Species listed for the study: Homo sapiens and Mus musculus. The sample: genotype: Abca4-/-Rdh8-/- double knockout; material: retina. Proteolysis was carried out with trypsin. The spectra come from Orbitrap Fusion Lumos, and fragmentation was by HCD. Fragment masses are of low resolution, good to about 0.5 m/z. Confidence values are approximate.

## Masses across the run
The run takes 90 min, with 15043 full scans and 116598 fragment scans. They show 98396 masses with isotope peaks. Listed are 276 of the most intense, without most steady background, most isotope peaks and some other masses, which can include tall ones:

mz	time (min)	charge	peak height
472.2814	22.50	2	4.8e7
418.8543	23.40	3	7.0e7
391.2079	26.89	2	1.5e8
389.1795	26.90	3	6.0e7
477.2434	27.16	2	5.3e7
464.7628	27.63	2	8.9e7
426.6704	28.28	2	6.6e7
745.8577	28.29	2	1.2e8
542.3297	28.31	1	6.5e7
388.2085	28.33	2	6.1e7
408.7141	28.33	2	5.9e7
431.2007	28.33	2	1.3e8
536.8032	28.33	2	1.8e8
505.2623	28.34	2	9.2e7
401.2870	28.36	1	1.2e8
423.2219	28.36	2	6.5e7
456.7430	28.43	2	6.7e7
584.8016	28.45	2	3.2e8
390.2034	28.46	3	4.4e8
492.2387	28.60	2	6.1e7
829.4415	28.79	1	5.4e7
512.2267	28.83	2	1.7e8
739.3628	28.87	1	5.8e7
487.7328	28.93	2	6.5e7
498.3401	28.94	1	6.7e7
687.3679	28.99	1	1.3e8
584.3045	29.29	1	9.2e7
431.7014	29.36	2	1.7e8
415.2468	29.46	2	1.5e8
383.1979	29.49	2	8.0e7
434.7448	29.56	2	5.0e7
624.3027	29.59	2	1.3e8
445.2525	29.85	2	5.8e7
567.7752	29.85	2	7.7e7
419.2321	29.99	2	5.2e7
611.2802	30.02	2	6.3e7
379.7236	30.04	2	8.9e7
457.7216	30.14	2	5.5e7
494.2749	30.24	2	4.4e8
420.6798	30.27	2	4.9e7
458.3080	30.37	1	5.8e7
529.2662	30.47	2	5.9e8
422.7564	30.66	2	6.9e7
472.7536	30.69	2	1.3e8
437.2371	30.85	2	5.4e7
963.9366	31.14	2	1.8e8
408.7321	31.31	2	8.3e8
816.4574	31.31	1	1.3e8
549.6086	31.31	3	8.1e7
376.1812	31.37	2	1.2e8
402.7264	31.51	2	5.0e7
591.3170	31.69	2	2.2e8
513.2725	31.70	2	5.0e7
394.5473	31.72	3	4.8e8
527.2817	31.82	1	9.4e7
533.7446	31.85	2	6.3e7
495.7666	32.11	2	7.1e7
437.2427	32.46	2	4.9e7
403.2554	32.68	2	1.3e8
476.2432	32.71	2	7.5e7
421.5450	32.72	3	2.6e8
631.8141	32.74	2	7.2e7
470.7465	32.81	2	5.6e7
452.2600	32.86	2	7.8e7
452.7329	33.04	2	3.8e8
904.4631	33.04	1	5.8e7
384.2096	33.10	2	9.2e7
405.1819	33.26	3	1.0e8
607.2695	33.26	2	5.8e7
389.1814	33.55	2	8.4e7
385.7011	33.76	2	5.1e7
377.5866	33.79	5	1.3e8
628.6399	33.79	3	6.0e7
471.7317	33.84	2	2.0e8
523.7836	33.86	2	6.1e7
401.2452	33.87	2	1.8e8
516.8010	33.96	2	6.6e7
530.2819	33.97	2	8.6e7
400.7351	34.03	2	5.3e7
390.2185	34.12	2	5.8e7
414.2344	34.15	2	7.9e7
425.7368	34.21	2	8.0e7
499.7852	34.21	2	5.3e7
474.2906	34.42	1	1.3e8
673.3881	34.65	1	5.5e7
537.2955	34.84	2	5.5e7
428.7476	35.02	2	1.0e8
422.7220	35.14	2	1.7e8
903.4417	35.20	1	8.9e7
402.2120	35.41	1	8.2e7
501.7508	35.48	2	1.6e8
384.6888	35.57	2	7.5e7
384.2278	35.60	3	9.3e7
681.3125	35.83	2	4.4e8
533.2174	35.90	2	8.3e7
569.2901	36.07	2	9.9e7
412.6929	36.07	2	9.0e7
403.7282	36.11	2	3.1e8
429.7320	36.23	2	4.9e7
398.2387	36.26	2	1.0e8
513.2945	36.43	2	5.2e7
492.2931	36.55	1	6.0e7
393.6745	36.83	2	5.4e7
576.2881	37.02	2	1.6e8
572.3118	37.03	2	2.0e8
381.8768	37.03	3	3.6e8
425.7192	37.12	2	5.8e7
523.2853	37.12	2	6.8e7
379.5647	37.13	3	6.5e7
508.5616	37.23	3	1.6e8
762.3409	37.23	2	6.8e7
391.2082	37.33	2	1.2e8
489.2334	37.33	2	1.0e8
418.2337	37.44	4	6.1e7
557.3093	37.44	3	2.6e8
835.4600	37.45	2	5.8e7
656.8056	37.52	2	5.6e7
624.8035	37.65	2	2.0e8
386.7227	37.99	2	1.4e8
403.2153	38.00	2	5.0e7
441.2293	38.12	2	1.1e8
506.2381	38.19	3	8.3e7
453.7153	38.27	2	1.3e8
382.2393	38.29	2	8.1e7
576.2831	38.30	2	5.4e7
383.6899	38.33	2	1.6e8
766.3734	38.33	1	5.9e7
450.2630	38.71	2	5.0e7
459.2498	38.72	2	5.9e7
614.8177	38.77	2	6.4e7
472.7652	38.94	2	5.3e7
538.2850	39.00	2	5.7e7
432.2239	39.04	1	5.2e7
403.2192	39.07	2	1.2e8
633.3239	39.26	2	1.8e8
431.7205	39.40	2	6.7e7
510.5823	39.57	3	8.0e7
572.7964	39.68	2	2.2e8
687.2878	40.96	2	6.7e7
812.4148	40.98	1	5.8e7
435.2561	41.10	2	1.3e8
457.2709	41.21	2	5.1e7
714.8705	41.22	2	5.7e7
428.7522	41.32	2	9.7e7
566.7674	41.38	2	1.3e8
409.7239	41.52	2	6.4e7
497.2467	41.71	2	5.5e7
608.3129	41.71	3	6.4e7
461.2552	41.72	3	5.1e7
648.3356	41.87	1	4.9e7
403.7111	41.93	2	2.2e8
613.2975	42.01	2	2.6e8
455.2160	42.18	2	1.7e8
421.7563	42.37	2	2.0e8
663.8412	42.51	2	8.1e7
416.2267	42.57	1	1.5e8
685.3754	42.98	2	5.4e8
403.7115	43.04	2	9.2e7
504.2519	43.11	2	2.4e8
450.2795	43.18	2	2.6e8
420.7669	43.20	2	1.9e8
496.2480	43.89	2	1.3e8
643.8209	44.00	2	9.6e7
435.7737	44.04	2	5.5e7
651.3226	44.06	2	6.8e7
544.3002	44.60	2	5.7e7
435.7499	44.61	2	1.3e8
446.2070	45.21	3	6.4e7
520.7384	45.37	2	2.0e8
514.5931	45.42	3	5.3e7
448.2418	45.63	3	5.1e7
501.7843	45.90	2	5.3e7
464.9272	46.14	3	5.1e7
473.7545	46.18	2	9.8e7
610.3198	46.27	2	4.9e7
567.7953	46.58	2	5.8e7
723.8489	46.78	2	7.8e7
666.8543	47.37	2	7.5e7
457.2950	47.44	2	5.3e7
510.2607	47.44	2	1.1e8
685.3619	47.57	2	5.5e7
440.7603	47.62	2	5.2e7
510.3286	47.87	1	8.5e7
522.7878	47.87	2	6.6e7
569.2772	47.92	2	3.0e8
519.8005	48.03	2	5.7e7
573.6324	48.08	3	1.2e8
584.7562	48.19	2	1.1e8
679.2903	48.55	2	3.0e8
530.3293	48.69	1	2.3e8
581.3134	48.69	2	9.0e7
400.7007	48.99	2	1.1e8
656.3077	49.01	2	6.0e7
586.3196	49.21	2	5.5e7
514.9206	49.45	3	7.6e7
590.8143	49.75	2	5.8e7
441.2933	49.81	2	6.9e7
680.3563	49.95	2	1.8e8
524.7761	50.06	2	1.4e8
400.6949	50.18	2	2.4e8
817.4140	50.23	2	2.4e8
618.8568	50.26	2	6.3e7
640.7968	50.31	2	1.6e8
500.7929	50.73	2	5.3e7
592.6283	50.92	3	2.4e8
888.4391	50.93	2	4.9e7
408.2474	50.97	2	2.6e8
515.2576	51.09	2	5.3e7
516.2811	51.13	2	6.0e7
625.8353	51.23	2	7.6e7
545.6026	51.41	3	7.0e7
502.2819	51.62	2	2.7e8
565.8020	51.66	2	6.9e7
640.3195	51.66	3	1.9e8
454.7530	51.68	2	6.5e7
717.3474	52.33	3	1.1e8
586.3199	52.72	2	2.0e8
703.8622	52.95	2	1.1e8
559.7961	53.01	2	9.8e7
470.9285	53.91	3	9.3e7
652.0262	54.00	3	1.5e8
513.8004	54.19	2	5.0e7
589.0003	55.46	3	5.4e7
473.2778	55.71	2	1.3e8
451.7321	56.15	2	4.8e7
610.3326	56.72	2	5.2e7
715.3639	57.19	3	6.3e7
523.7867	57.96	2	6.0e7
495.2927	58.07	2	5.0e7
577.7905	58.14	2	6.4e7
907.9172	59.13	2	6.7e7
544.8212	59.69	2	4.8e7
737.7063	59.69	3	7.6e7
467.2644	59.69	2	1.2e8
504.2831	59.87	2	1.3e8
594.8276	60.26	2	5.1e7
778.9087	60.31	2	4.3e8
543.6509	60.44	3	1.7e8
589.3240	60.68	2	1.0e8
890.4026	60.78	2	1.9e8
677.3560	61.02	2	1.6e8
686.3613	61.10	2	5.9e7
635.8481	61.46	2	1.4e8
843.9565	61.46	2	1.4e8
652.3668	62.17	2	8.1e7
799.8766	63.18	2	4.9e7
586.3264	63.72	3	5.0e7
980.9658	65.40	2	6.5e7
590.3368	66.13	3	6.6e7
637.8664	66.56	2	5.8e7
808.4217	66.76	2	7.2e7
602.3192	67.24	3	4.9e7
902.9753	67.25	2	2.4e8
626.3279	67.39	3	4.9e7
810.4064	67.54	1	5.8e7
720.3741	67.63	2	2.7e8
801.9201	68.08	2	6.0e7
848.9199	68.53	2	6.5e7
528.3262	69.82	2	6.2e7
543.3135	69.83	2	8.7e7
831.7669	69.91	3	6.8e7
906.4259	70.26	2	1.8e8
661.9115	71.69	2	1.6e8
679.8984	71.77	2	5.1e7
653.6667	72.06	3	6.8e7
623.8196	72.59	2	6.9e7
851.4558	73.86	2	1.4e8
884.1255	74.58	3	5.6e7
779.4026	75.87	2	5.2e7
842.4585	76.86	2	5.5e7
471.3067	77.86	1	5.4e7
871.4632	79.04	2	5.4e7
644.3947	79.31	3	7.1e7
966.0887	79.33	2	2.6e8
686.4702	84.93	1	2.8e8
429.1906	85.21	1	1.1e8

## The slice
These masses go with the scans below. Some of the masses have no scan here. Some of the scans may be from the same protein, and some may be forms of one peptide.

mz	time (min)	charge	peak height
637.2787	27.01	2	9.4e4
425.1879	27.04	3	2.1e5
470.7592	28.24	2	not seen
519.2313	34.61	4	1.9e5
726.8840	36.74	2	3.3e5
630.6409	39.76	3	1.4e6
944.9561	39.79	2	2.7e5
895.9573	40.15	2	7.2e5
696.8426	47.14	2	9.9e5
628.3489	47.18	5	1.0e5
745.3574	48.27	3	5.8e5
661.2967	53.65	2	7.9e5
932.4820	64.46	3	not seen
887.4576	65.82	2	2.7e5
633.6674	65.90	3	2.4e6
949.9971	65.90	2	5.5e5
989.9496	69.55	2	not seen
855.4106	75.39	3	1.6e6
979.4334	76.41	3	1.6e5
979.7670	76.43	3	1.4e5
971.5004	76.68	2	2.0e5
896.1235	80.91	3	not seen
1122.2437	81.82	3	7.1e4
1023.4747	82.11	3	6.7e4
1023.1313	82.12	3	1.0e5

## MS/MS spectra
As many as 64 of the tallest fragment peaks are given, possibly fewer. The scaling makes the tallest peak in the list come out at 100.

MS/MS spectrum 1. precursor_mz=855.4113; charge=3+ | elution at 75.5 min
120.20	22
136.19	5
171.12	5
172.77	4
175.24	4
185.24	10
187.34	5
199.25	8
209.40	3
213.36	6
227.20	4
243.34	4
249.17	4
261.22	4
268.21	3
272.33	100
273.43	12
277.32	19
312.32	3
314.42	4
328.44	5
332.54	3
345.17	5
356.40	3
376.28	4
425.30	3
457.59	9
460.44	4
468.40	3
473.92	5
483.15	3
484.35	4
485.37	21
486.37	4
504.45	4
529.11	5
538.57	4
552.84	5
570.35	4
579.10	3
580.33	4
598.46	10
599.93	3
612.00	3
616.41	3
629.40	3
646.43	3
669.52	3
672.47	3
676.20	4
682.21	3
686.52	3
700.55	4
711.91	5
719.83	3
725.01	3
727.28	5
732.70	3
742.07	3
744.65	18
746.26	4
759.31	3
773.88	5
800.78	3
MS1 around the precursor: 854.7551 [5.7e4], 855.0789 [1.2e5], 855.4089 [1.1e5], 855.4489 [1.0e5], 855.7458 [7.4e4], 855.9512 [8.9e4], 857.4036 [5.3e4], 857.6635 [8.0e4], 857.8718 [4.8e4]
Interpreted peaks: y1 at 175.24; y2 at 272.33; y4 at 484.35; y6 at 744.65; b2 at 227.20; b5 at 616.41; b4-H2O at 485.37; b5-H2O at 598.46; a2 at 199.25; F immonium at 120.20; Y immonium at 136.19; b4-H2O isotope at 486.37
Match: EPFELEAFYTNLHEVPYPDPR isolated at M+1 [fairly confident]; or EPFELEAFYTN[Deamidated]LHEVPYPDPR [doubtful]
Deamidation and a 13C precursor both add about 1 Da.

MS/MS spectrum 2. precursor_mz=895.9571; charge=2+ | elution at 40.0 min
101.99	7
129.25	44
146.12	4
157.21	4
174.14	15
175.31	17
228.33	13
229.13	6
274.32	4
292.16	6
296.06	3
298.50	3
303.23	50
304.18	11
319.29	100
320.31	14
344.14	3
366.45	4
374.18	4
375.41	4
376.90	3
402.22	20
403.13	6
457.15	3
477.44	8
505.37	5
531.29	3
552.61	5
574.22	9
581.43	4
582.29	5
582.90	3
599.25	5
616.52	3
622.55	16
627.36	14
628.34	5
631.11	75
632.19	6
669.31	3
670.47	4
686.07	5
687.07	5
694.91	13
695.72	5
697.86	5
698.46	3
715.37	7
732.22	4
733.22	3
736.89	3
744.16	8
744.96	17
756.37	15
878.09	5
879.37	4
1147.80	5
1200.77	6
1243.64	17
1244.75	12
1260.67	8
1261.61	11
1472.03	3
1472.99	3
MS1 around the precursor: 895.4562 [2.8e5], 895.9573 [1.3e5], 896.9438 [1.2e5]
Interpreted peaks: y3 at 319.29; y7 at 756.37; y11 2+ at 582.29; y13 2+ at 694.91; b8 at 879.37; y1-H2O at 157.21; y1 or b1 at 175.31; y12 2+ or b11 2+ at 631.11; b11-NH3 or y12-NH3 at 1243.64
Match: [Carbamyl]-MEVKPPPGRPQPDSGR [leaning]

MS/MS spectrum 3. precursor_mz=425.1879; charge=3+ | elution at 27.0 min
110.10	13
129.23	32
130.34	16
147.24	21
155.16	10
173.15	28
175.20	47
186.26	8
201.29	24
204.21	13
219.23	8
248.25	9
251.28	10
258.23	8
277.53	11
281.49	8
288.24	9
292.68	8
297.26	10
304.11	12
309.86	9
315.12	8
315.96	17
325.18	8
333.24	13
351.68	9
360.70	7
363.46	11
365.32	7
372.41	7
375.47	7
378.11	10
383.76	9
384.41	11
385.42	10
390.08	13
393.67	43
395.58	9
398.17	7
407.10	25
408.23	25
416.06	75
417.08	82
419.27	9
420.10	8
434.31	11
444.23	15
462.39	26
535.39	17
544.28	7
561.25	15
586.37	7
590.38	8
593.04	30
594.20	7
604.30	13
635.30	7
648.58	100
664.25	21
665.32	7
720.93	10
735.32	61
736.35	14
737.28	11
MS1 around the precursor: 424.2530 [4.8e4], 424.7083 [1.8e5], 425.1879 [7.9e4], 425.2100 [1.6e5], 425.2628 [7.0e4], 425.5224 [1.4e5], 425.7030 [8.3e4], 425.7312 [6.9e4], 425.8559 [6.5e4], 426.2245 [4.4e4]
Interpreted peaks: y1 at 147.24; y2 at 204.21; y3 at 333.24; y5 at 593.04; y6 at 664.25; y1-H2O at 129.23; y4-H2O at 444.23; b2-H2O at 248.25; y4 or b8-H2O 2+ at 462.39; H immonium at 110.10; y5 isotope at 594.20; y6 isotope at 665.32
Match: QHESQAMEEGK [confident]

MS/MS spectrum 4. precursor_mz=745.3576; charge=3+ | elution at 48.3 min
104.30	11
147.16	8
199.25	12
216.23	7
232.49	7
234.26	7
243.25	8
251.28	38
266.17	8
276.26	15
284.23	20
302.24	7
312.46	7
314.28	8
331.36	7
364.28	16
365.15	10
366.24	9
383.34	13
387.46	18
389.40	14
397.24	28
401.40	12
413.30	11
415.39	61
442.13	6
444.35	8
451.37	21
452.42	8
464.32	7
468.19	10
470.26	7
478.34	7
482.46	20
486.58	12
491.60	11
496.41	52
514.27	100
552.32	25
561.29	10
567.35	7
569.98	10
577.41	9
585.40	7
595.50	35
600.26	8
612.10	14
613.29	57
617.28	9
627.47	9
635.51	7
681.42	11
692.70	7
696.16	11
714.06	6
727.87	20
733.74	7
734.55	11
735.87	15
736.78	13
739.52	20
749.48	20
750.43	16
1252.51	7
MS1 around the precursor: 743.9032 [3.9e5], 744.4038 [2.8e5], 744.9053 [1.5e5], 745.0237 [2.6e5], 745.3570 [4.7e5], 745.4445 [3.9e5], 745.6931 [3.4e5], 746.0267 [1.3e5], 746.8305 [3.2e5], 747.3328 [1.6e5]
Interpreted peaks: y1 at 147.16; y2 at 276.26; y3 at 389.40; y4 at 552.32; y5 at 681.42; y9 2+ at 569.98; b2 at 251.28; b3 at 364.28; b4 at 451.37; b6 at 635.51; b7 at 749.48; b9 2+ at 491.60; b2-NH3 at 234.26; b9-H2O 2+ at 482.46; b4 isotope at 452.42
Match: LHISPSNMTNQNTNEYLEK isolated at M+1 [fairly confident]

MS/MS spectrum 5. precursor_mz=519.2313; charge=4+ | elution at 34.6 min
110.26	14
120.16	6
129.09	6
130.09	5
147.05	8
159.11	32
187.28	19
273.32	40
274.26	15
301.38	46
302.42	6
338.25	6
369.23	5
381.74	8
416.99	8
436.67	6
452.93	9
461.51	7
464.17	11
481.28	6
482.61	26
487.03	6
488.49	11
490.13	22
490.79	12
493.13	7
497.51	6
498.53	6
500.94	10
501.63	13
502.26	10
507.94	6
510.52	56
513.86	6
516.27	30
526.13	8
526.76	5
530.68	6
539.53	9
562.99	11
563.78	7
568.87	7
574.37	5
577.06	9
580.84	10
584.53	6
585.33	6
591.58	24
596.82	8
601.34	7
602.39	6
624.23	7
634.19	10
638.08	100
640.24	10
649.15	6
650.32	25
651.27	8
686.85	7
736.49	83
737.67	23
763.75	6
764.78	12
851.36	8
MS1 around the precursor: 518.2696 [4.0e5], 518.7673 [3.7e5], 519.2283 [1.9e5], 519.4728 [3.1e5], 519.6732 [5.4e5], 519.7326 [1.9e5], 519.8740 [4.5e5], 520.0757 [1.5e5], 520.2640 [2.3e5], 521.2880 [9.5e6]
Interpreted peaks: -
Match: no confident match

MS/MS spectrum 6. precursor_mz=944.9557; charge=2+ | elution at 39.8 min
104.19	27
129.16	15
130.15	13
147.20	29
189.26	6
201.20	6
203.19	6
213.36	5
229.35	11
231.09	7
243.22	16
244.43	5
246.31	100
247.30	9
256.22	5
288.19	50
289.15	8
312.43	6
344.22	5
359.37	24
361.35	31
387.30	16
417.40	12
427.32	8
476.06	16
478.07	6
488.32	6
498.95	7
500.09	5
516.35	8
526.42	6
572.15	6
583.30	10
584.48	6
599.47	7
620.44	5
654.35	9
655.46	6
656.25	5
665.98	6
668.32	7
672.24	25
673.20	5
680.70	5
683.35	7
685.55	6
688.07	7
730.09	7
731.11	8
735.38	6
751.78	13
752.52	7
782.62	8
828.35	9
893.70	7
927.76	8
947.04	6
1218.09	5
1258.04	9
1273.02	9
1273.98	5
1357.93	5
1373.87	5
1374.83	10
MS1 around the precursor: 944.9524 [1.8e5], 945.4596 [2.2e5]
Interpreted peaks: y1 at 147.20; y2 at 246.31; y3 at 361.35; y4 at 476.06; y6 at 672.24; y7 at 828.35; y12 at 1373.87; y13 2+ at 751.78; b3 at 288.19; b4 at 387.30; b5 at 516.35; y2-NH3 at 229.35; y3-NH3 at 344.22; y6-H2O at 654.35; b6-H2O at 599.47; a4 at 359.37; a5 at 488.32; a2 or y1-H2O at 129.16; M immonium at 104.19; y6 isotope at 673.20
Match: VGMVETNSQDRPVDDVK [confident]

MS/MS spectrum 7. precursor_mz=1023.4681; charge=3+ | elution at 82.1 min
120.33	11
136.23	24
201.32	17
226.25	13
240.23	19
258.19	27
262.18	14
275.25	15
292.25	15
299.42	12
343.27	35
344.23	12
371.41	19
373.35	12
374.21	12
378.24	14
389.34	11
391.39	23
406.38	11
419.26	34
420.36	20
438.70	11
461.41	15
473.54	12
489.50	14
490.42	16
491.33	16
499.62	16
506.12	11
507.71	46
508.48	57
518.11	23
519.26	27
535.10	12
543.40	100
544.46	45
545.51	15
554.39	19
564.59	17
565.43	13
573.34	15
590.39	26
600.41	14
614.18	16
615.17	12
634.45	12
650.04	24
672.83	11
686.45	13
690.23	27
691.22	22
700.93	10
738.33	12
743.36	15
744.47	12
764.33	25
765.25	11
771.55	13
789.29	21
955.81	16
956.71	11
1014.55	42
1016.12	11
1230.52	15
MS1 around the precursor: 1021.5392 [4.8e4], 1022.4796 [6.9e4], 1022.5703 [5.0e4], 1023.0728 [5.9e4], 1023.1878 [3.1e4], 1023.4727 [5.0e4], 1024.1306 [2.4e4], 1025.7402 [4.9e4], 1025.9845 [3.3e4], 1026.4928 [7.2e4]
Interpreted peaks: y2 at 275.25; y3 at 461.41; y5 at 690.23; y6 at 789.29; y8 at 1014.55; y8 2+ at 507.71; b2 at 292.25; b4 at 506.12; b5 at 634.45; b6-NH3 at 764.33; b13-H2O 2+ or y6-H2O at 771.55; Y immonium at 136.23; b6-NH3 isotope at 765.25
Match: QYVDQFGFDVVTC[Carbamidomethyl]C[Carbamidomethyl]GYLPQVNDWQK isolated at M+2 [fairly confident]

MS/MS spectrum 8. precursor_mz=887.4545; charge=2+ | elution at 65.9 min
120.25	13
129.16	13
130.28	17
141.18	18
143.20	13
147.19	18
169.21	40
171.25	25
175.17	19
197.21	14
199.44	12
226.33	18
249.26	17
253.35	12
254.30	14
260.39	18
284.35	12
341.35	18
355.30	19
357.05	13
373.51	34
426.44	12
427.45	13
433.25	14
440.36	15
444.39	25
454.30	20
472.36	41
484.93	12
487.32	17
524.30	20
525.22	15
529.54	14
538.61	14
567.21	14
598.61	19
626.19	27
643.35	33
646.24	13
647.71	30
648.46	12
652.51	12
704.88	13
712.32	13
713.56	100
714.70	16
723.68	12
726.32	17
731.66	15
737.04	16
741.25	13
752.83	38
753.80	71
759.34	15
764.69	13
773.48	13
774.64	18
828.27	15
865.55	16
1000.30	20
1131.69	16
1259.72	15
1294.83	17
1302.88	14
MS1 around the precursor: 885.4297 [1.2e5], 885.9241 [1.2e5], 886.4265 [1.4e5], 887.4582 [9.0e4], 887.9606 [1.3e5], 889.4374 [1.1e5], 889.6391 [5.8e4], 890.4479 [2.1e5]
Interpreted peaks: y1 at 147.19; y2 at 260.39; y3 at 373.51; y4 at 487.32; y6 at 713.56; y10 at 1131.69; y11 at 1302.88; y13 2+ at 759.34; b2 at 171.25; b5 at 472.36; b6 at 643.35; b7 at 774.64; y1-H2O at 129.16; y1-NH3 at 130.28; b5-H2O at 454.30; a2 at 143.20; a5 at 444.39; b4-H2O or y3-H2O at 355.30; y6 isotope at 714.70
Match: GLSDVK[Carbamyl]MATDPENIIK [fairly confident]

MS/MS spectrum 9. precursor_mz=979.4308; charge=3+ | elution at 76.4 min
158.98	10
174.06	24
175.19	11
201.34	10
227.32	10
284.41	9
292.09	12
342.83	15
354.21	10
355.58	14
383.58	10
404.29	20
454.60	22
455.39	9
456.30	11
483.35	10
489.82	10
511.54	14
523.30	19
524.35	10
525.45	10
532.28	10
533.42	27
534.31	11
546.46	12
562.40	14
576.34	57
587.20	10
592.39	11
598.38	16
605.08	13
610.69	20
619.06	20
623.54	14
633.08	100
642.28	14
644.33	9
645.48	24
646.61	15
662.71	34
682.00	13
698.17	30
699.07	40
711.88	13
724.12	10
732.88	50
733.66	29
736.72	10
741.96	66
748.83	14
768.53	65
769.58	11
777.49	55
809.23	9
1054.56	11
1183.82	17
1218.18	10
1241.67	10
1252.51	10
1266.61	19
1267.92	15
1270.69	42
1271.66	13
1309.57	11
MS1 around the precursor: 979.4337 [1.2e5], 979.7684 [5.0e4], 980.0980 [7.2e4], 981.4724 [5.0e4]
Interpreted peaks: y3 at 404.29; y4 at 533.42; y5 at 662.71; y9 at 1054.56; y10 at 1183.82; y10 2+ at 592.39; y11 at 1270.69; b1 at 174.06; b9 2+ at 576.34; b10 2+ at 633.08; b11 2+ at 698.17; b12 2+ at 741.96; b13 2+ at 777.49; y5-H2O at 644.33; y5-NH3 at 645.48; b13-H2O 2+ at 768.53; b12-H2O 2+ or y19-H2O 3+ at 732.88; y4 isotope at 534.31; y11 isotope at 1271.66
Match: [Acetyl]-MAPEDHYHQLMSALSEASSFEETQR [confident]

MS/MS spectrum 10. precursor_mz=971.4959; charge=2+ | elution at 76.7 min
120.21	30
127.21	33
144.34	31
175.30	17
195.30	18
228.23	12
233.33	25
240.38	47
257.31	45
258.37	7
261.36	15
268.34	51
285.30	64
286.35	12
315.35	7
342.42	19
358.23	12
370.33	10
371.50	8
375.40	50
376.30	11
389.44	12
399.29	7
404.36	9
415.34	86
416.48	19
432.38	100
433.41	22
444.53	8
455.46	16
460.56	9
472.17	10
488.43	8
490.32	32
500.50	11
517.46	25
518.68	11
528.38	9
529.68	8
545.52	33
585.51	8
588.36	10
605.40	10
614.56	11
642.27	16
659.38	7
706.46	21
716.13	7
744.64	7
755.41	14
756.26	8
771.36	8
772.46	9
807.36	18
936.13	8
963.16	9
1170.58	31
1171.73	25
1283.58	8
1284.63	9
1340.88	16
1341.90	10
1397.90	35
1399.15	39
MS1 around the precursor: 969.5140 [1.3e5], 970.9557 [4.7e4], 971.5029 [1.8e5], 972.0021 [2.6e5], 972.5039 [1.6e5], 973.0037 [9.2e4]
Interpreted peaks: y1 at 175.30; y3 at 375.40; y4 at 490.32; y5 at 605.40; y6 at 706.46; y7 at 807.36; y10 at 1170.58; y11 at 1283.58; y12 at 1340.88; y13 at 1397.90; b2 at 285.30; b3 at 432.38; b4 at 545.52; b6 at 659.38; b7 at 772.46; y3-NH3 at 358.23; y5-NH3 at 588.36; b2-NH3 at 268.34; b3-NH3 at 415.34; b4-NH3 at 528.38; b5-NH3 at 585.51; b7-NH3 at 755.41; a1 at 144.34; a2 at 257.31; a3 at 404.36; a4 at 517.46; a7 at 744.64; b6-NH3 or y11 2+ at 642.27; F immonium at 120.21; y3 isotope at 376.30; b3-NH3 isotope at 416.48; b3 isotope at 433.41; b7-NH3 isotope at 756.26; y10 isotope at 1171.73; y12 isotope at 1341.90
Match: K[Carbamyl]LFIGGLSFETTDDSLR [fairly confident]

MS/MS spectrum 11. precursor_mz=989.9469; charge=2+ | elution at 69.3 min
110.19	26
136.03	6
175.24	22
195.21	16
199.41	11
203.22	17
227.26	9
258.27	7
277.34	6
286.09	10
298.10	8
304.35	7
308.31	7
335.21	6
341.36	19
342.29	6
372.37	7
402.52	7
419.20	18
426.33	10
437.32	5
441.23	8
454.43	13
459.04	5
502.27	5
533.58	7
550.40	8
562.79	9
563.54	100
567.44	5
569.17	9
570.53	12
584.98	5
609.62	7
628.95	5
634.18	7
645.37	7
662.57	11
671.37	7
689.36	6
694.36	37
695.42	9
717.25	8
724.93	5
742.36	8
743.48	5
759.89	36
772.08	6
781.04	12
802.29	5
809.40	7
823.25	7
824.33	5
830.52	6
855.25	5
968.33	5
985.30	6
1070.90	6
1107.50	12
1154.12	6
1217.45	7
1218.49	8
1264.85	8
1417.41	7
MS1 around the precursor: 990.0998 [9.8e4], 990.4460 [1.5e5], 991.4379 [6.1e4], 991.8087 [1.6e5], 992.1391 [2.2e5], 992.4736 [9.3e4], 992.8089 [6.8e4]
Interpreted peaks: y2 at 335.21; y4 at 563.54; y5 at 694.36; y6 at 823.25; y8 at 1107.50; y12 2+ at 781.04; b2 at 203.22; b3 at 304.35; b4 at 419.20; b6 at 645.37; b3-H2O at 286.09; b7-NH3 at 742.36; y1 or a2 at 175.24; y5 isotope at 695.42
Match: MATDPENIIK[Carbamyl]EMPMC[Carbamidomethyl]R [fairly confident]

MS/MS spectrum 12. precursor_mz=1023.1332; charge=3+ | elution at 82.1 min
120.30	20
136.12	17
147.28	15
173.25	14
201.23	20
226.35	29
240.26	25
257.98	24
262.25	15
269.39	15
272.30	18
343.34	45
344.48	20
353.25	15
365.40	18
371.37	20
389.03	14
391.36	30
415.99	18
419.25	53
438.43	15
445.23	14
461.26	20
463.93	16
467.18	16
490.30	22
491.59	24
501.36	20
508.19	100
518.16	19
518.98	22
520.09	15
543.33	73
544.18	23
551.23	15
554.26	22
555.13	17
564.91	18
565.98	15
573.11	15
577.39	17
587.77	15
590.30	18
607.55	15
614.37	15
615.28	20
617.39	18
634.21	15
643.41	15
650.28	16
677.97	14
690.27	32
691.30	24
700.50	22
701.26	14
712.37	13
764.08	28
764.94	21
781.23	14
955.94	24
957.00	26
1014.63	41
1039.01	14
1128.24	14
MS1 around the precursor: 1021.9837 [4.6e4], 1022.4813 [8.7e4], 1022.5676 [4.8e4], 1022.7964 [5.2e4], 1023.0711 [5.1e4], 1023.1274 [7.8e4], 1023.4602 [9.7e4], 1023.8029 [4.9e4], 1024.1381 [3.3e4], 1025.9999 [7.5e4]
Interpreted peaks: -
Match: not identified

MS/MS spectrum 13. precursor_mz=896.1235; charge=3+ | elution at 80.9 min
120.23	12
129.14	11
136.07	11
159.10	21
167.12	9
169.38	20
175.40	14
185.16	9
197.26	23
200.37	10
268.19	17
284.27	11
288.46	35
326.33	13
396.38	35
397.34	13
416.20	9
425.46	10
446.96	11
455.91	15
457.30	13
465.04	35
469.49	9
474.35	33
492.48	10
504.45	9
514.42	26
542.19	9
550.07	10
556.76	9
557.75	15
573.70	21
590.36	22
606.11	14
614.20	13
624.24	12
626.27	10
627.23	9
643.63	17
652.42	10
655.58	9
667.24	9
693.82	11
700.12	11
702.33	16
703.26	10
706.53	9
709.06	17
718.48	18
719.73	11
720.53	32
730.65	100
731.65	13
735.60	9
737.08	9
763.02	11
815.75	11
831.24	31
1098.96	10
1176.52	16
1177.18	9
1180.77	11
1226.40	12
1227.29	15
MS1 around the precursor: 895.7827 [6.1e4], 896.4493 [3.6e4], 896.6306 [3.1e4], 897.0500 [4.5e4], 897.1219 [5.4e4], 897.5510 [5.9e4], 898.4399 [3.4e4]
Interpreted peaks: -
Match: no peptide assigned

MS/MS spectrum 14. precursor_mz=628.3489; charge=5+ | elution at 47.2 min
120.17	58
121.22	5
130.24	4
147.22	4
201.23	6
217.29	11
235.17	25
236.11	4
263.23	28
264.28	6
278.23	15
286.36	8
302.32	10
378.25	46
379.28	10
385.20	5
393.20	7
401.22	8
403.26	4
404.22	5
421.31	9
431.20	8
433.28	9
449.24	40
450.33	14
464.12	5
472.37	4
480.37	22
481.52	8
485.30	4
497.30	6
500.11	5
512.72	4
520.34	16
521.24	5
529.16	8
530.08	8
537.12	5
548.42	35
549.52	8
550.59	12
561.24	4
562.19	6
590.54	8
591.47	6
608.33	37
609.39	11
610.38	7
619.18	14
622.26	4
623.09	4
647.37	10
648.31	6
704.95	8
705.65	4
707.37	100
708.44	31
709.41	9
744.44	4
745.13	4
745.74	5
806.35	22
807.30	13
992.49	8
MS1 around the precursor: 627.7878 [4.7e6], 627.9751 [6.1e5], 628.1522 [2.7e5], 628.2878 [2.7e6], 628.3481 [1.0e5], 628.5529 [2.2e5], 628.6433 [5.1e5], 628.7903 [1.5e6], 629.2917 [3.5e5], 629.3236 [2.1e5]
Interpreted peaks: -
Match: unknown

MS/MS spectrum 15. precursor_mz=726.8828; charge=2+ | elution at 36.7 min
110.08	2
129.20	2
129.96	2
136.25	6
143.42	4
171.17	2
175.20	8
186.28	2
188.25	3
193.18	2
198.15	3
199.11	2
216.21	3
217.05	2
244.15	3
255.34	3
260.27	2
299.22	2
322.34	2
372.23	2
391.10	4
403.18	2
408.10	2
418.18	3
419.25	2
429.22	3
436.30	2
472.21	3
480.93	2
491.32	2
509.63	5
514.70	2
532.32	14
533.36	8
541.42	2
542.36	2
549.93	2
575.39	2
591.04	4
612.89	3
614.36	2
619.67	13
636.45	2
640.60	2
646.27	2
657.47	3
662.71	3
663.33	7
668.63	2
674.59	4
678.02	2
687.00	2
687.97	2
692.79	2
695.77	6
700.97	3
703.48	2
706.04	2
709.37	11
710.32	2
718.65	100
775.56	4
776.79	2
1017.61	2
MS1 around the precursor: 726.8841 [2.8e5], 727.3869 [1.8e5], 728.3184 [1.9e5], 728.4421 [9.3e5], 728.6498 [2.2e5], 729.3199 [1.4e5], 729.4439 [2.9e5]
Interpreted peaks: -
Match: unidentified

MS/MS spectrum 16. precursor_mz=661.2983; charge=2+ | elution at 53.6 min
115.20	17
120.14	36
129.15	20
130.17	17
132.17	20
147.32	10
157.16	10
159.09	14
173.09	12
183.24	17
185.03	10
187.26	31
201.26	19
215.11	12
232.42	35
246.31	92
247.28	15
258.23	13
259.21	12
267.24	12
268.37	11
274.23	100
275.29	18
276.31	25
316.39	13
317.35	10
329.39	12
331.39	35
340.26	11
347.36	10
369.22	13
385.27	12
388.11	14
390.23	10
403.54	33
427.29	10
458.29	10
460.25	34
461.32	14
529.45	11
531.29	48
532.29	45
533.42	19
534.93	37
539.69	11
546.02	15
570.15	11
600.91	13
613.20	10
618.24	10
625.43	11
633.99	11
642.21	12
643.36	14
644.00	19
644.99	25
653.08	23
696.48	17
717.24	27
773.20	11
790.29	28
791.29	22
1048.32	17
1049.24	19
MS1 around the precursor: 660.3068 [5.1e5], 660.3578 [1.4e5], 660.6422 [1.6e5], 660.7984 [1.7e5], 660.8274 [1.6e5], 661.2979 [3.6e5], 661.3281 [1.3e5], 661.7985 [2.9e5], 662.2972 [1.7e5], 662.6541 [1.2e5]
Interpreted peaks: y2 at 232.42; y3 at 331.39; y4 at 460.25; y5 at 531.29; y7 at 790.29; b2 at 274.23; y1-H2O at 157.16; y2-NH3 at 215.11; b3-H2O at 385.27; b5-NH3 at 643.36; a2 at 246.31; W immonium at 159.09; y4 isotope at 461.32
Match: SWEEQMAEVGR [confident]

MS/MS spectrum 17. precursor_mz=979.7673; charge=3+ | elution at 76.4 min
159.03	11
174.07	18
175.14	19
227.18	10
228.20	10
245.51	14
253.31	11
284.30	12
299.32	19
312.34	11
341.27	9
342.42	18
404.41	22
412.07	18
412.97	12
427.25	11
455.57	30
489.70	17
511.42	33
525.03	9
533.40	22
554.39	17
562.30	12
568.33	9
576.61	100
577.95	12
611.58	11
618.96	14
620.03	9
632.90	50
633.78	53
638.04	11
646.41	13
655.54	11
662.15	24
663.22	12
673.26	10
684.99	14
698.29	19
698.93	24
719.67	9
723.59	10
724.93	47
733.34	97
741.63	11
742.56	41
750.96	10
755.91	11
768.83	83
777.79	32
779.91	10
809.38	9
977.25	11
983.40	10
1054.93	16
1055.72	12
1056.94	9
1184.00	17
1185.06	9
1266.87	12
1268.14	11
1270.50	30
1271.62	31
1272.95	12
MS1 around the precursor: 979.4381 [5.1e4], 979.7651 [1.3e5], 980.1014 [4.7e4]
Interpreted peaks: y3 at 404.41; y4 at 533.40; y6 at 809.38; y8 at 983.40; y11 at 1270.50; b9 2+ at 576.61; b11 2+ at 698.93; b12 2+ at 742.56; b13 2+ at 777.79; b2-H2O at 228.20; b13-H2O 2+ at 768.83; y1 or b1 at 175.14
Match: [Carbamyl]-MAPEDHYHQLMSALSEASSFEETQR [doubtful]

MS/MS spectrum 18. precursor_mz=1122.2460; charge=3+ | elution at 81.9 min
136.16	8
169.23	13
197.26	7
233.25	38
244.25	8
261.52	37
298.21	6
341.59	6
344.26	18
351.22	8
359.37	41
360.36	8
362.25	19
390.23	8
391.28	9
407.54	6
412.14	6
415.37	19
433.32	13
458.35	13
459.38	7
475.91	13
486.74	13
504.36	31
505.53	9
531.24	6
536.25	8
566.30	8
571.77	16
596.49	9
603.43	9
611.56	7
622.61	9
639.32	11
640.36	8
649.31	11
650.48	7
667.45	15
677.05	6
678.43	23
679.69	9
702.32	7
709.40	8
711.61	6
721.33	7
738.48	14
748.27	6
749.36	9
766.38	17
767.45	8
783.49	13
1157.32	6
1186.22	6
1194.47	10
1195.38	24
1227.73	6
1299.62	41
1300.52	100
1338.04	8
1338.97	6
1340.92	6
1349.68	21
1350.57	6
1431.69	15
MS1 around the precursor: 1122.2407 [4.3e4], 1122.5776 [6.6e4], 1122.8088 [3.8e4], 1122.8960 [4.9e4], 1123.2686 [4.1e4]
Interpreted peaks: y3 at 359.37; y4 at 458.35; y21 2+ at 1194.47; y23 2+ at 1299.62; y24 2+ at 1349.68; b3 at 362.25; b4 at 433.32; b5 at 504.36; b6 at 667.45; b7 at 766.38; b3-H2O at 344.26; b4-H2O at 415.37; b6-H2O at 649.31; a2 at 233.25; a6 at 639.32; Y immonium at 136.16; y3 isotope at 360.36; b5 isotope at 505.53; b7 isotope at 767.45
Match: M[Oxidation]ITAAYVPLPTYHNLFPDSMTATQLLVPSR isolated at M+1 [doubtful]; or M[Oxidation]ITAAYVPLPTYHN[Deamidated]LFPDSMTATQLLVPSR [doubtful]; or M[Oxidation]ITAAYVPLPTYHNLFPDSMTATQ[Deamidated]LLVPSR [doubtful]

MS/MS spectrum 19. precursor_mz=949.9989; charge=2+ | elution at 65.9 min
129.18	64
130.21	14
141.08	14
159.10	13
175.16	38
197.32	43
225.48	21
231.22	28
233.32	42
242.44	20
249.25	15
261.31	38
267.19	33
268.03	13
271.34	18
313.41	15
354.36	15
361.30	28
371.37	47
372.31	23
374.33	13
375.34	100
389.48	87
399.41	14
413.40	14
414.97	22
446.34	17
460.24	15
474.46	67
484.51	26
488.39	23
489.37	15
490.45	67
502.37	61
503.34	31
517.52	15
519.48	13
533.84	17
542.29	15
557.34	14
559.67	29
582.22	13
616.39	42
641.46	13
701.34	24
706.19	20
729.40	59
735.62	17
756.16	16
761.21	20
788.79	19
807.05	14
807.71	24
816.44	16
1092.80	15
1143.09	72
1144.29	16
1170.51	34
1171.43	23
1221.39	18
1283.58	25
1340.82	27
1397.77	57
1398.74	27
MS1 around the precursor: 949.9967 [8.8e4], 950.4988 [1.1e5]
Compared with scan 10, the neutral mass is about 42.99 Da lighter. Recurring here: that scan's y1, y3, y4, y6, y10, y11, y12 and y13. Moved by the same mass: scan 10's b2 to 242.44, b3 to 389.48, b4 to 502.37, b6 to 616.39, b7 to 729.40.
Interpreted peaks: y1 at 175.16; y3 at 375.34; y4 at 490.45; y6 at 706.19; y10 at 1170.51; y11 at 1283.58; y12 at 1340.82; y13 at 1397.77; y14 2+ at 756.16; b2 at 242.44; b3 at 389.48; b4 at 502.37; b5 at 559.67; b6 at 616.39; b7 at 729.40; b8 at 816.44; b10 at 1092.80; y2-NH3 at 271.34; b3-H2O at 371.37; b4-H2O at 484.51; a3 at 361.30; a4 at 474.46; b5-NH3 or y9 2+ at 542.29; y10 isotope at 1171.43; y13 isotope at 1398.74
Match: KLFIGGLSFETTDDSLR [confident]

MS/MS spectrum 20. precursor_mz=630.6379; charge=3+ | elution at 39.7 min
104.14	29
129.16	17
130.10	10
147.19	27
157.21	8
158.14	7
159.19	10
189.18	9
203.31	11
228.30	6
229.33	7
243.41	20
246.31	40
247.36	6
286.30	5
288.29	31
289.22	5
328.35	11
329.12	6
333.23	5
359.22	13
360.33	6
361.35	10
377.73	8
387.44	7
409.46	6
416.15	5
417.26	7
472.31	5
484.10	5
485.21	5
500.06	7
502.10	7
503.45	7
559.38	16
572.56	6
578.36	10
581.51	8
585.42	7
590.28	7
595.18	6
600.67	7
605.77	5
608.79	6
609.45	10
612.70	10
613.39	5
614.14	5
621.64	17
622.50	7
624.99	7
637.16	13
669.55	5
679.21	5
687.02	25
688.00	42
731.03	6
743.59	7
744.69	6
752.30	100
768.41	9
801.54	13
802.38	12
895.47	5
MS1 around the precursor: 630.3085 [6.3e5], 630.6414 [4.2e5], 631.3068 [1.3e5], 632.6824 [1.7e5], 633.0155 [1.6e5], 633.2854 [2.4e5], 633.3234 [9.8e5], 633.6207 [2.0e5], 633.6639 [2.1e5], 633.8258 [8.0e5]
Interpreted peaks: y1 at 147.19; y2 at 246.31; y3 at 361.35; y8 2+ at 472.31; y12 2+ at 688.00; y13 2+ at 752.30; b2 at 157.21; b3 at 288.29; b4 at 387.44; y2-H2O at 228.30; a4 at 359.22; a2 or y1-H2O at 129.16; M immonium at 104.14
Match: VGMVETN[Deamidated]SQDRPVDDVK [doubtful]; or VGMVETNSQDRPVDDVK isolated at M+1 [doubtful]; or VGMVETNSQ[Deamidated]DRPVDDVK [doubtful]

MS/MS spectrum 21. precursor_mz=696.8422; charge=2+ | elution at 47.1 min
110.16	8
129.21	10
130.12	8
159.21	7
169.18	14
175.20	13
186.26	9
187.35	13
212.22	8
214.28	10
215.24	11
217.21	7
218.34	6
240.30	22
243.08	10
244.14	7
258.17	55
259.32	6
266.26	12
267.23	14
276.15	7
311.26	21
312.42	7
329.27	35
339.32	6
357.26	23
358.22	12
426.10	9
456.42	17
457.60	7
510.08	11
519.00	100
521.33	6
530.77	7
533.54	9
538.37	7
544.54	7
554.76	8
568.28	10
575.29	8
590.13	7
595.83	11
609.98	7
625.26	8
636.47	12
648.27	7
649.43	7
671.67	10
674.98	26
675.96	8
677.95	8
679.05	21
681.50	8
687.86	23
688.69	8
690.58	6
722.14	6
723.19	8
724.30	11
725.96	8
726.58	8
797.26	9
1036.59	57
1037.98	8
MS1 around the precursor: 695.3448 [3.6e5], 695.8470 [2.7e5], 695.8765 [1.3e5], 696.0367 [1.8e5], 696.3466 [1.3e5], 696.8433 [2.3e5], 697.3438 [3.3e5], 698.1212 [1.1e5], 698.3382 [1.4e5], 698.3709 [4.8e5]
Interpreted peaks: y1 at 175.20; y4 at 538.37; y5 at 625.26; y10 at 1036.59; y10 2+ at 519.00; b3 at 258.17; b4 at 357.26; y4-NH3 at 521.33; b2-H2O at 169.18; b3-H2O at 240.30; b4-H2O at 339.32; b8-H2O at 649.43; a2 at 159.21; a4 at 329.27; y11 2+ or a7 at 568.28; p-H2O 2+ at 687.86
Match: EGAVPAAATSFSER [confident]

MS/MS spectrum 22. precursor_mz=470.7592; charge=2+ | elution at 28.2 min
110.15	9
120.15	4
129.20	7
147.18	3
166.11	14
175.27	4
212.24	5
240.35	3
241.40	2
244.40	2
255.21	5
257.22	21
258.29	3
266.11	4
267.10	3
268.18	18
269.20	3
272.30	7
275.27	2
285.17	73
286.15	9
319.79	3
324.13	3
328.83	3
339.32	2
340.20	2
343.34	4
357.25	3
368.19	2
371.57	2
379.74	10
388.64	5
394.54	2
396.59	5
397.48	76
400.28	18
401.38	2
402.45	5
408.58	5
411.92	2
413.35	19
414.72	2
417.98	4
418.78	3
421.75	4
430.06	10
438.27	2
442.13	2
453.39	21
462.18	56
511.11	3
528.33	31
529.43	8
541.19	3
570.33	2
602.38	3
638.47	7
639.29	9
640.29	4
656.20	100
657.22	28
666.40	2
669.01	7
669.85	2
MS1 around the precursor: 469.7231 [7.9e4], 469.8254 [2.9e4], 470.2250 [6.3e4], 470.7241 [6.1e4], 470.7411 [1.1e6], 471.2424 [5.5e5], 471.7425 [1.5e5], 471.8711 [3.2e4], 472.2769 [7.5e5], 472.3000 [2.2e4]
Interpreted peaks: y1 at 175.27; y2 at 272.30; y3 at 400.28; y4 at 528.33; b2 at 257.22; b3 at 413.35; y2-NH3 at 255.21; p-H2O 2+ at 462.18; y3 isotope at 401.38; y4 isotope at 529.43
Match: QQRQQPR [fairly confident]

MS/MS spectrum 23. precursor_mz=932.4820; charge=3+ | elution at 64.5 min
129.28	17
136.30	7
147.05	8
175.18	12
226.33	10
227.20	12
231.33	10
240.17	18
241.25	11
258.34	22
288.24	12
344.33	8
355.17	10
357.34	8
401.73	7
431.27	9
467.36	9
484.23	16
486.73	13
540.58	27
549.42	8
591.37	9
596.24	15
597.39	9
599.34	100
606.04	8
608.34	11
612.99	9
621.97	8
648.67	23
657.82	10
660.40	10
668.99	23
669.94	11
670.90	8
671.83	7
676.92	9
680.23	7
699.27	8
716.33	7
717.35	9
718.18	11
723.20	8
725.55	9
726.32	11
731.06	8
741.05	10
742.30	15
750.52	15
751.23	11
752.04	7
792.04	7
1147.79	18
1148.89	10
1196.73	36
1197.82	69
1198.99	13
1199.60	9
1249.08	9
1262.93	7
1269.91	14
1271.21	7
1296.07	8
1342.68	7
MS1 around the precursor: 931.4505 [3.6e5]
Interpreted peaks: y1 at 175.18; y2 at 288.24; y8 2+ at 486.73; y10 at 1197.82; y10 2+ at 599.34; y21 2+ at 1269.91; b3 at 355.17; b4 at 484.23; b11 2+ at 668.99; b12 2+ at 750.52; b2-H2O at 240.17; b19 2+ or y19-H2O 2+ at 1147.79; y10 isotope at 1198.99
Match: EQPEKEPELQQYVPQLQNN[Deamidated]TILR [tentative]; or EQPEKEPELQQYVPQLQN[Deamidated]NTILR [tentative]; or EQPEKEPELQQYVPQLQ[Deamidated]NNTILR [doubtful]
These differ only in where the modification sits.

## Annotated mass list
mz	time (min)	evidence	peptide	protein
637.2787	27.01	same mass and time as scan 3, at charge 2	QHESQAMEEGK	Fkbp5
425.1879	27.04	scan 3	QHESQAMEEGK	Fkbp5
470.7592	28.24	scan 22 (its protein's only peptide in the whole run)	QQRQQPR	Dnajc4 (rests on one peptide)
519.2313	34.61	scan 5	unlabelled	-
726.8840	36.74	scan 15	unlabelled	-
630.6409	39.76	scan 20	VGMVETN[Deamidated]SQDRPVDDVK (modification uncertain)	Ppil1
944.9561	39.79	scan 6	VGMVETNSQDRPVDDVK	Ppil1
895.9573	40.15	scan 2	[Carbamyl]-MEVKPPPGRPQPDSGR (uncertain)	Hnrnpa3, if the peptide is right
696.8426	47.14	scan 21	EGAVPAAATSFSER	Samd11
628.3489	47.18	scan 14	unlabelled	-
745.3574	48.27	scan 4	LHISPSNMTNQNTNEYLEK isolated at M+1	Hdac1
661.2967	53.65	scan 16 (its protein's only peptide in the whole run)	SWEEQMAEVGR	Tfam (rests on one peptide)
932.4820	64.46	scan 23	EQPEKEPELQQYVPQLQNN[Deamidated]TILR (site uncertain)	Eif3a
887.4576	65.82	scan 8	GLSDVK[Carbamyl]MATDPENIIK	Syp
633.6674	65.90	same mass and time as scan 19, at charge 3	KLFIGGLSFETTDDSLR	Hnrnpa3
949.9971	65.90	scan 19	KLFIGGLSFETTDDSLR	Hnrnpa3
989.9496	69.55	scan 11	MATDPENIIK[Carbamyl]EMPMC[Carbamidomethyl]R	Syp
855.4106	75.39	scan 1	EPFELEAFYTNLHEVPYPDPR isolated at M+1	Hspa4l
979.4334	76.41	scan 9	[Acetyl]-MAPEDHYHQLMSALSEASSFEETQR	Samd11
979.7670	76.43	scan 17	[Carbamyl]-MAPEDHYHQLMSALSEASSFEETQR (only a guess)	Samd11, if the peptide is right
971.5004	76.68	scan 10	K[Carbamyl]LFIGGLSFETTDDSLR	Hnrnpa3
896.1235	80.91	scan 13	unlabelled	-
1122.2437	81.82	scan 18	M[Oxidation]ITAAYVPLPTYHNLFPDSMTATQLLVPSR isolated at M+1 (only a guess)	Rbm39, if the peptide is right
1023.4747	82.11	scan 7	QYVDQFGFDVVTC[Carbamidomethyl]C[Carbamidomethyl]GYLPQVNDWQK isolated at M+2	Fn3krp
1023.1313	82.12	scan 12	unlabelled	-

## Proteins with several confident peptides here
- Scans 8 and 11: 2 peptides of Synaptophysin (Syp, Q62277). These scans cover residues 164-185 of its 314 residues.
- Scans 9 and 21: 2 peptides of Sterile alpha motif domain-containing protein 11 (Samd11, Q1RNF8). These scans cover residues 63-87 and 138-151 of its 542 residues. Scan 17 may belong here too.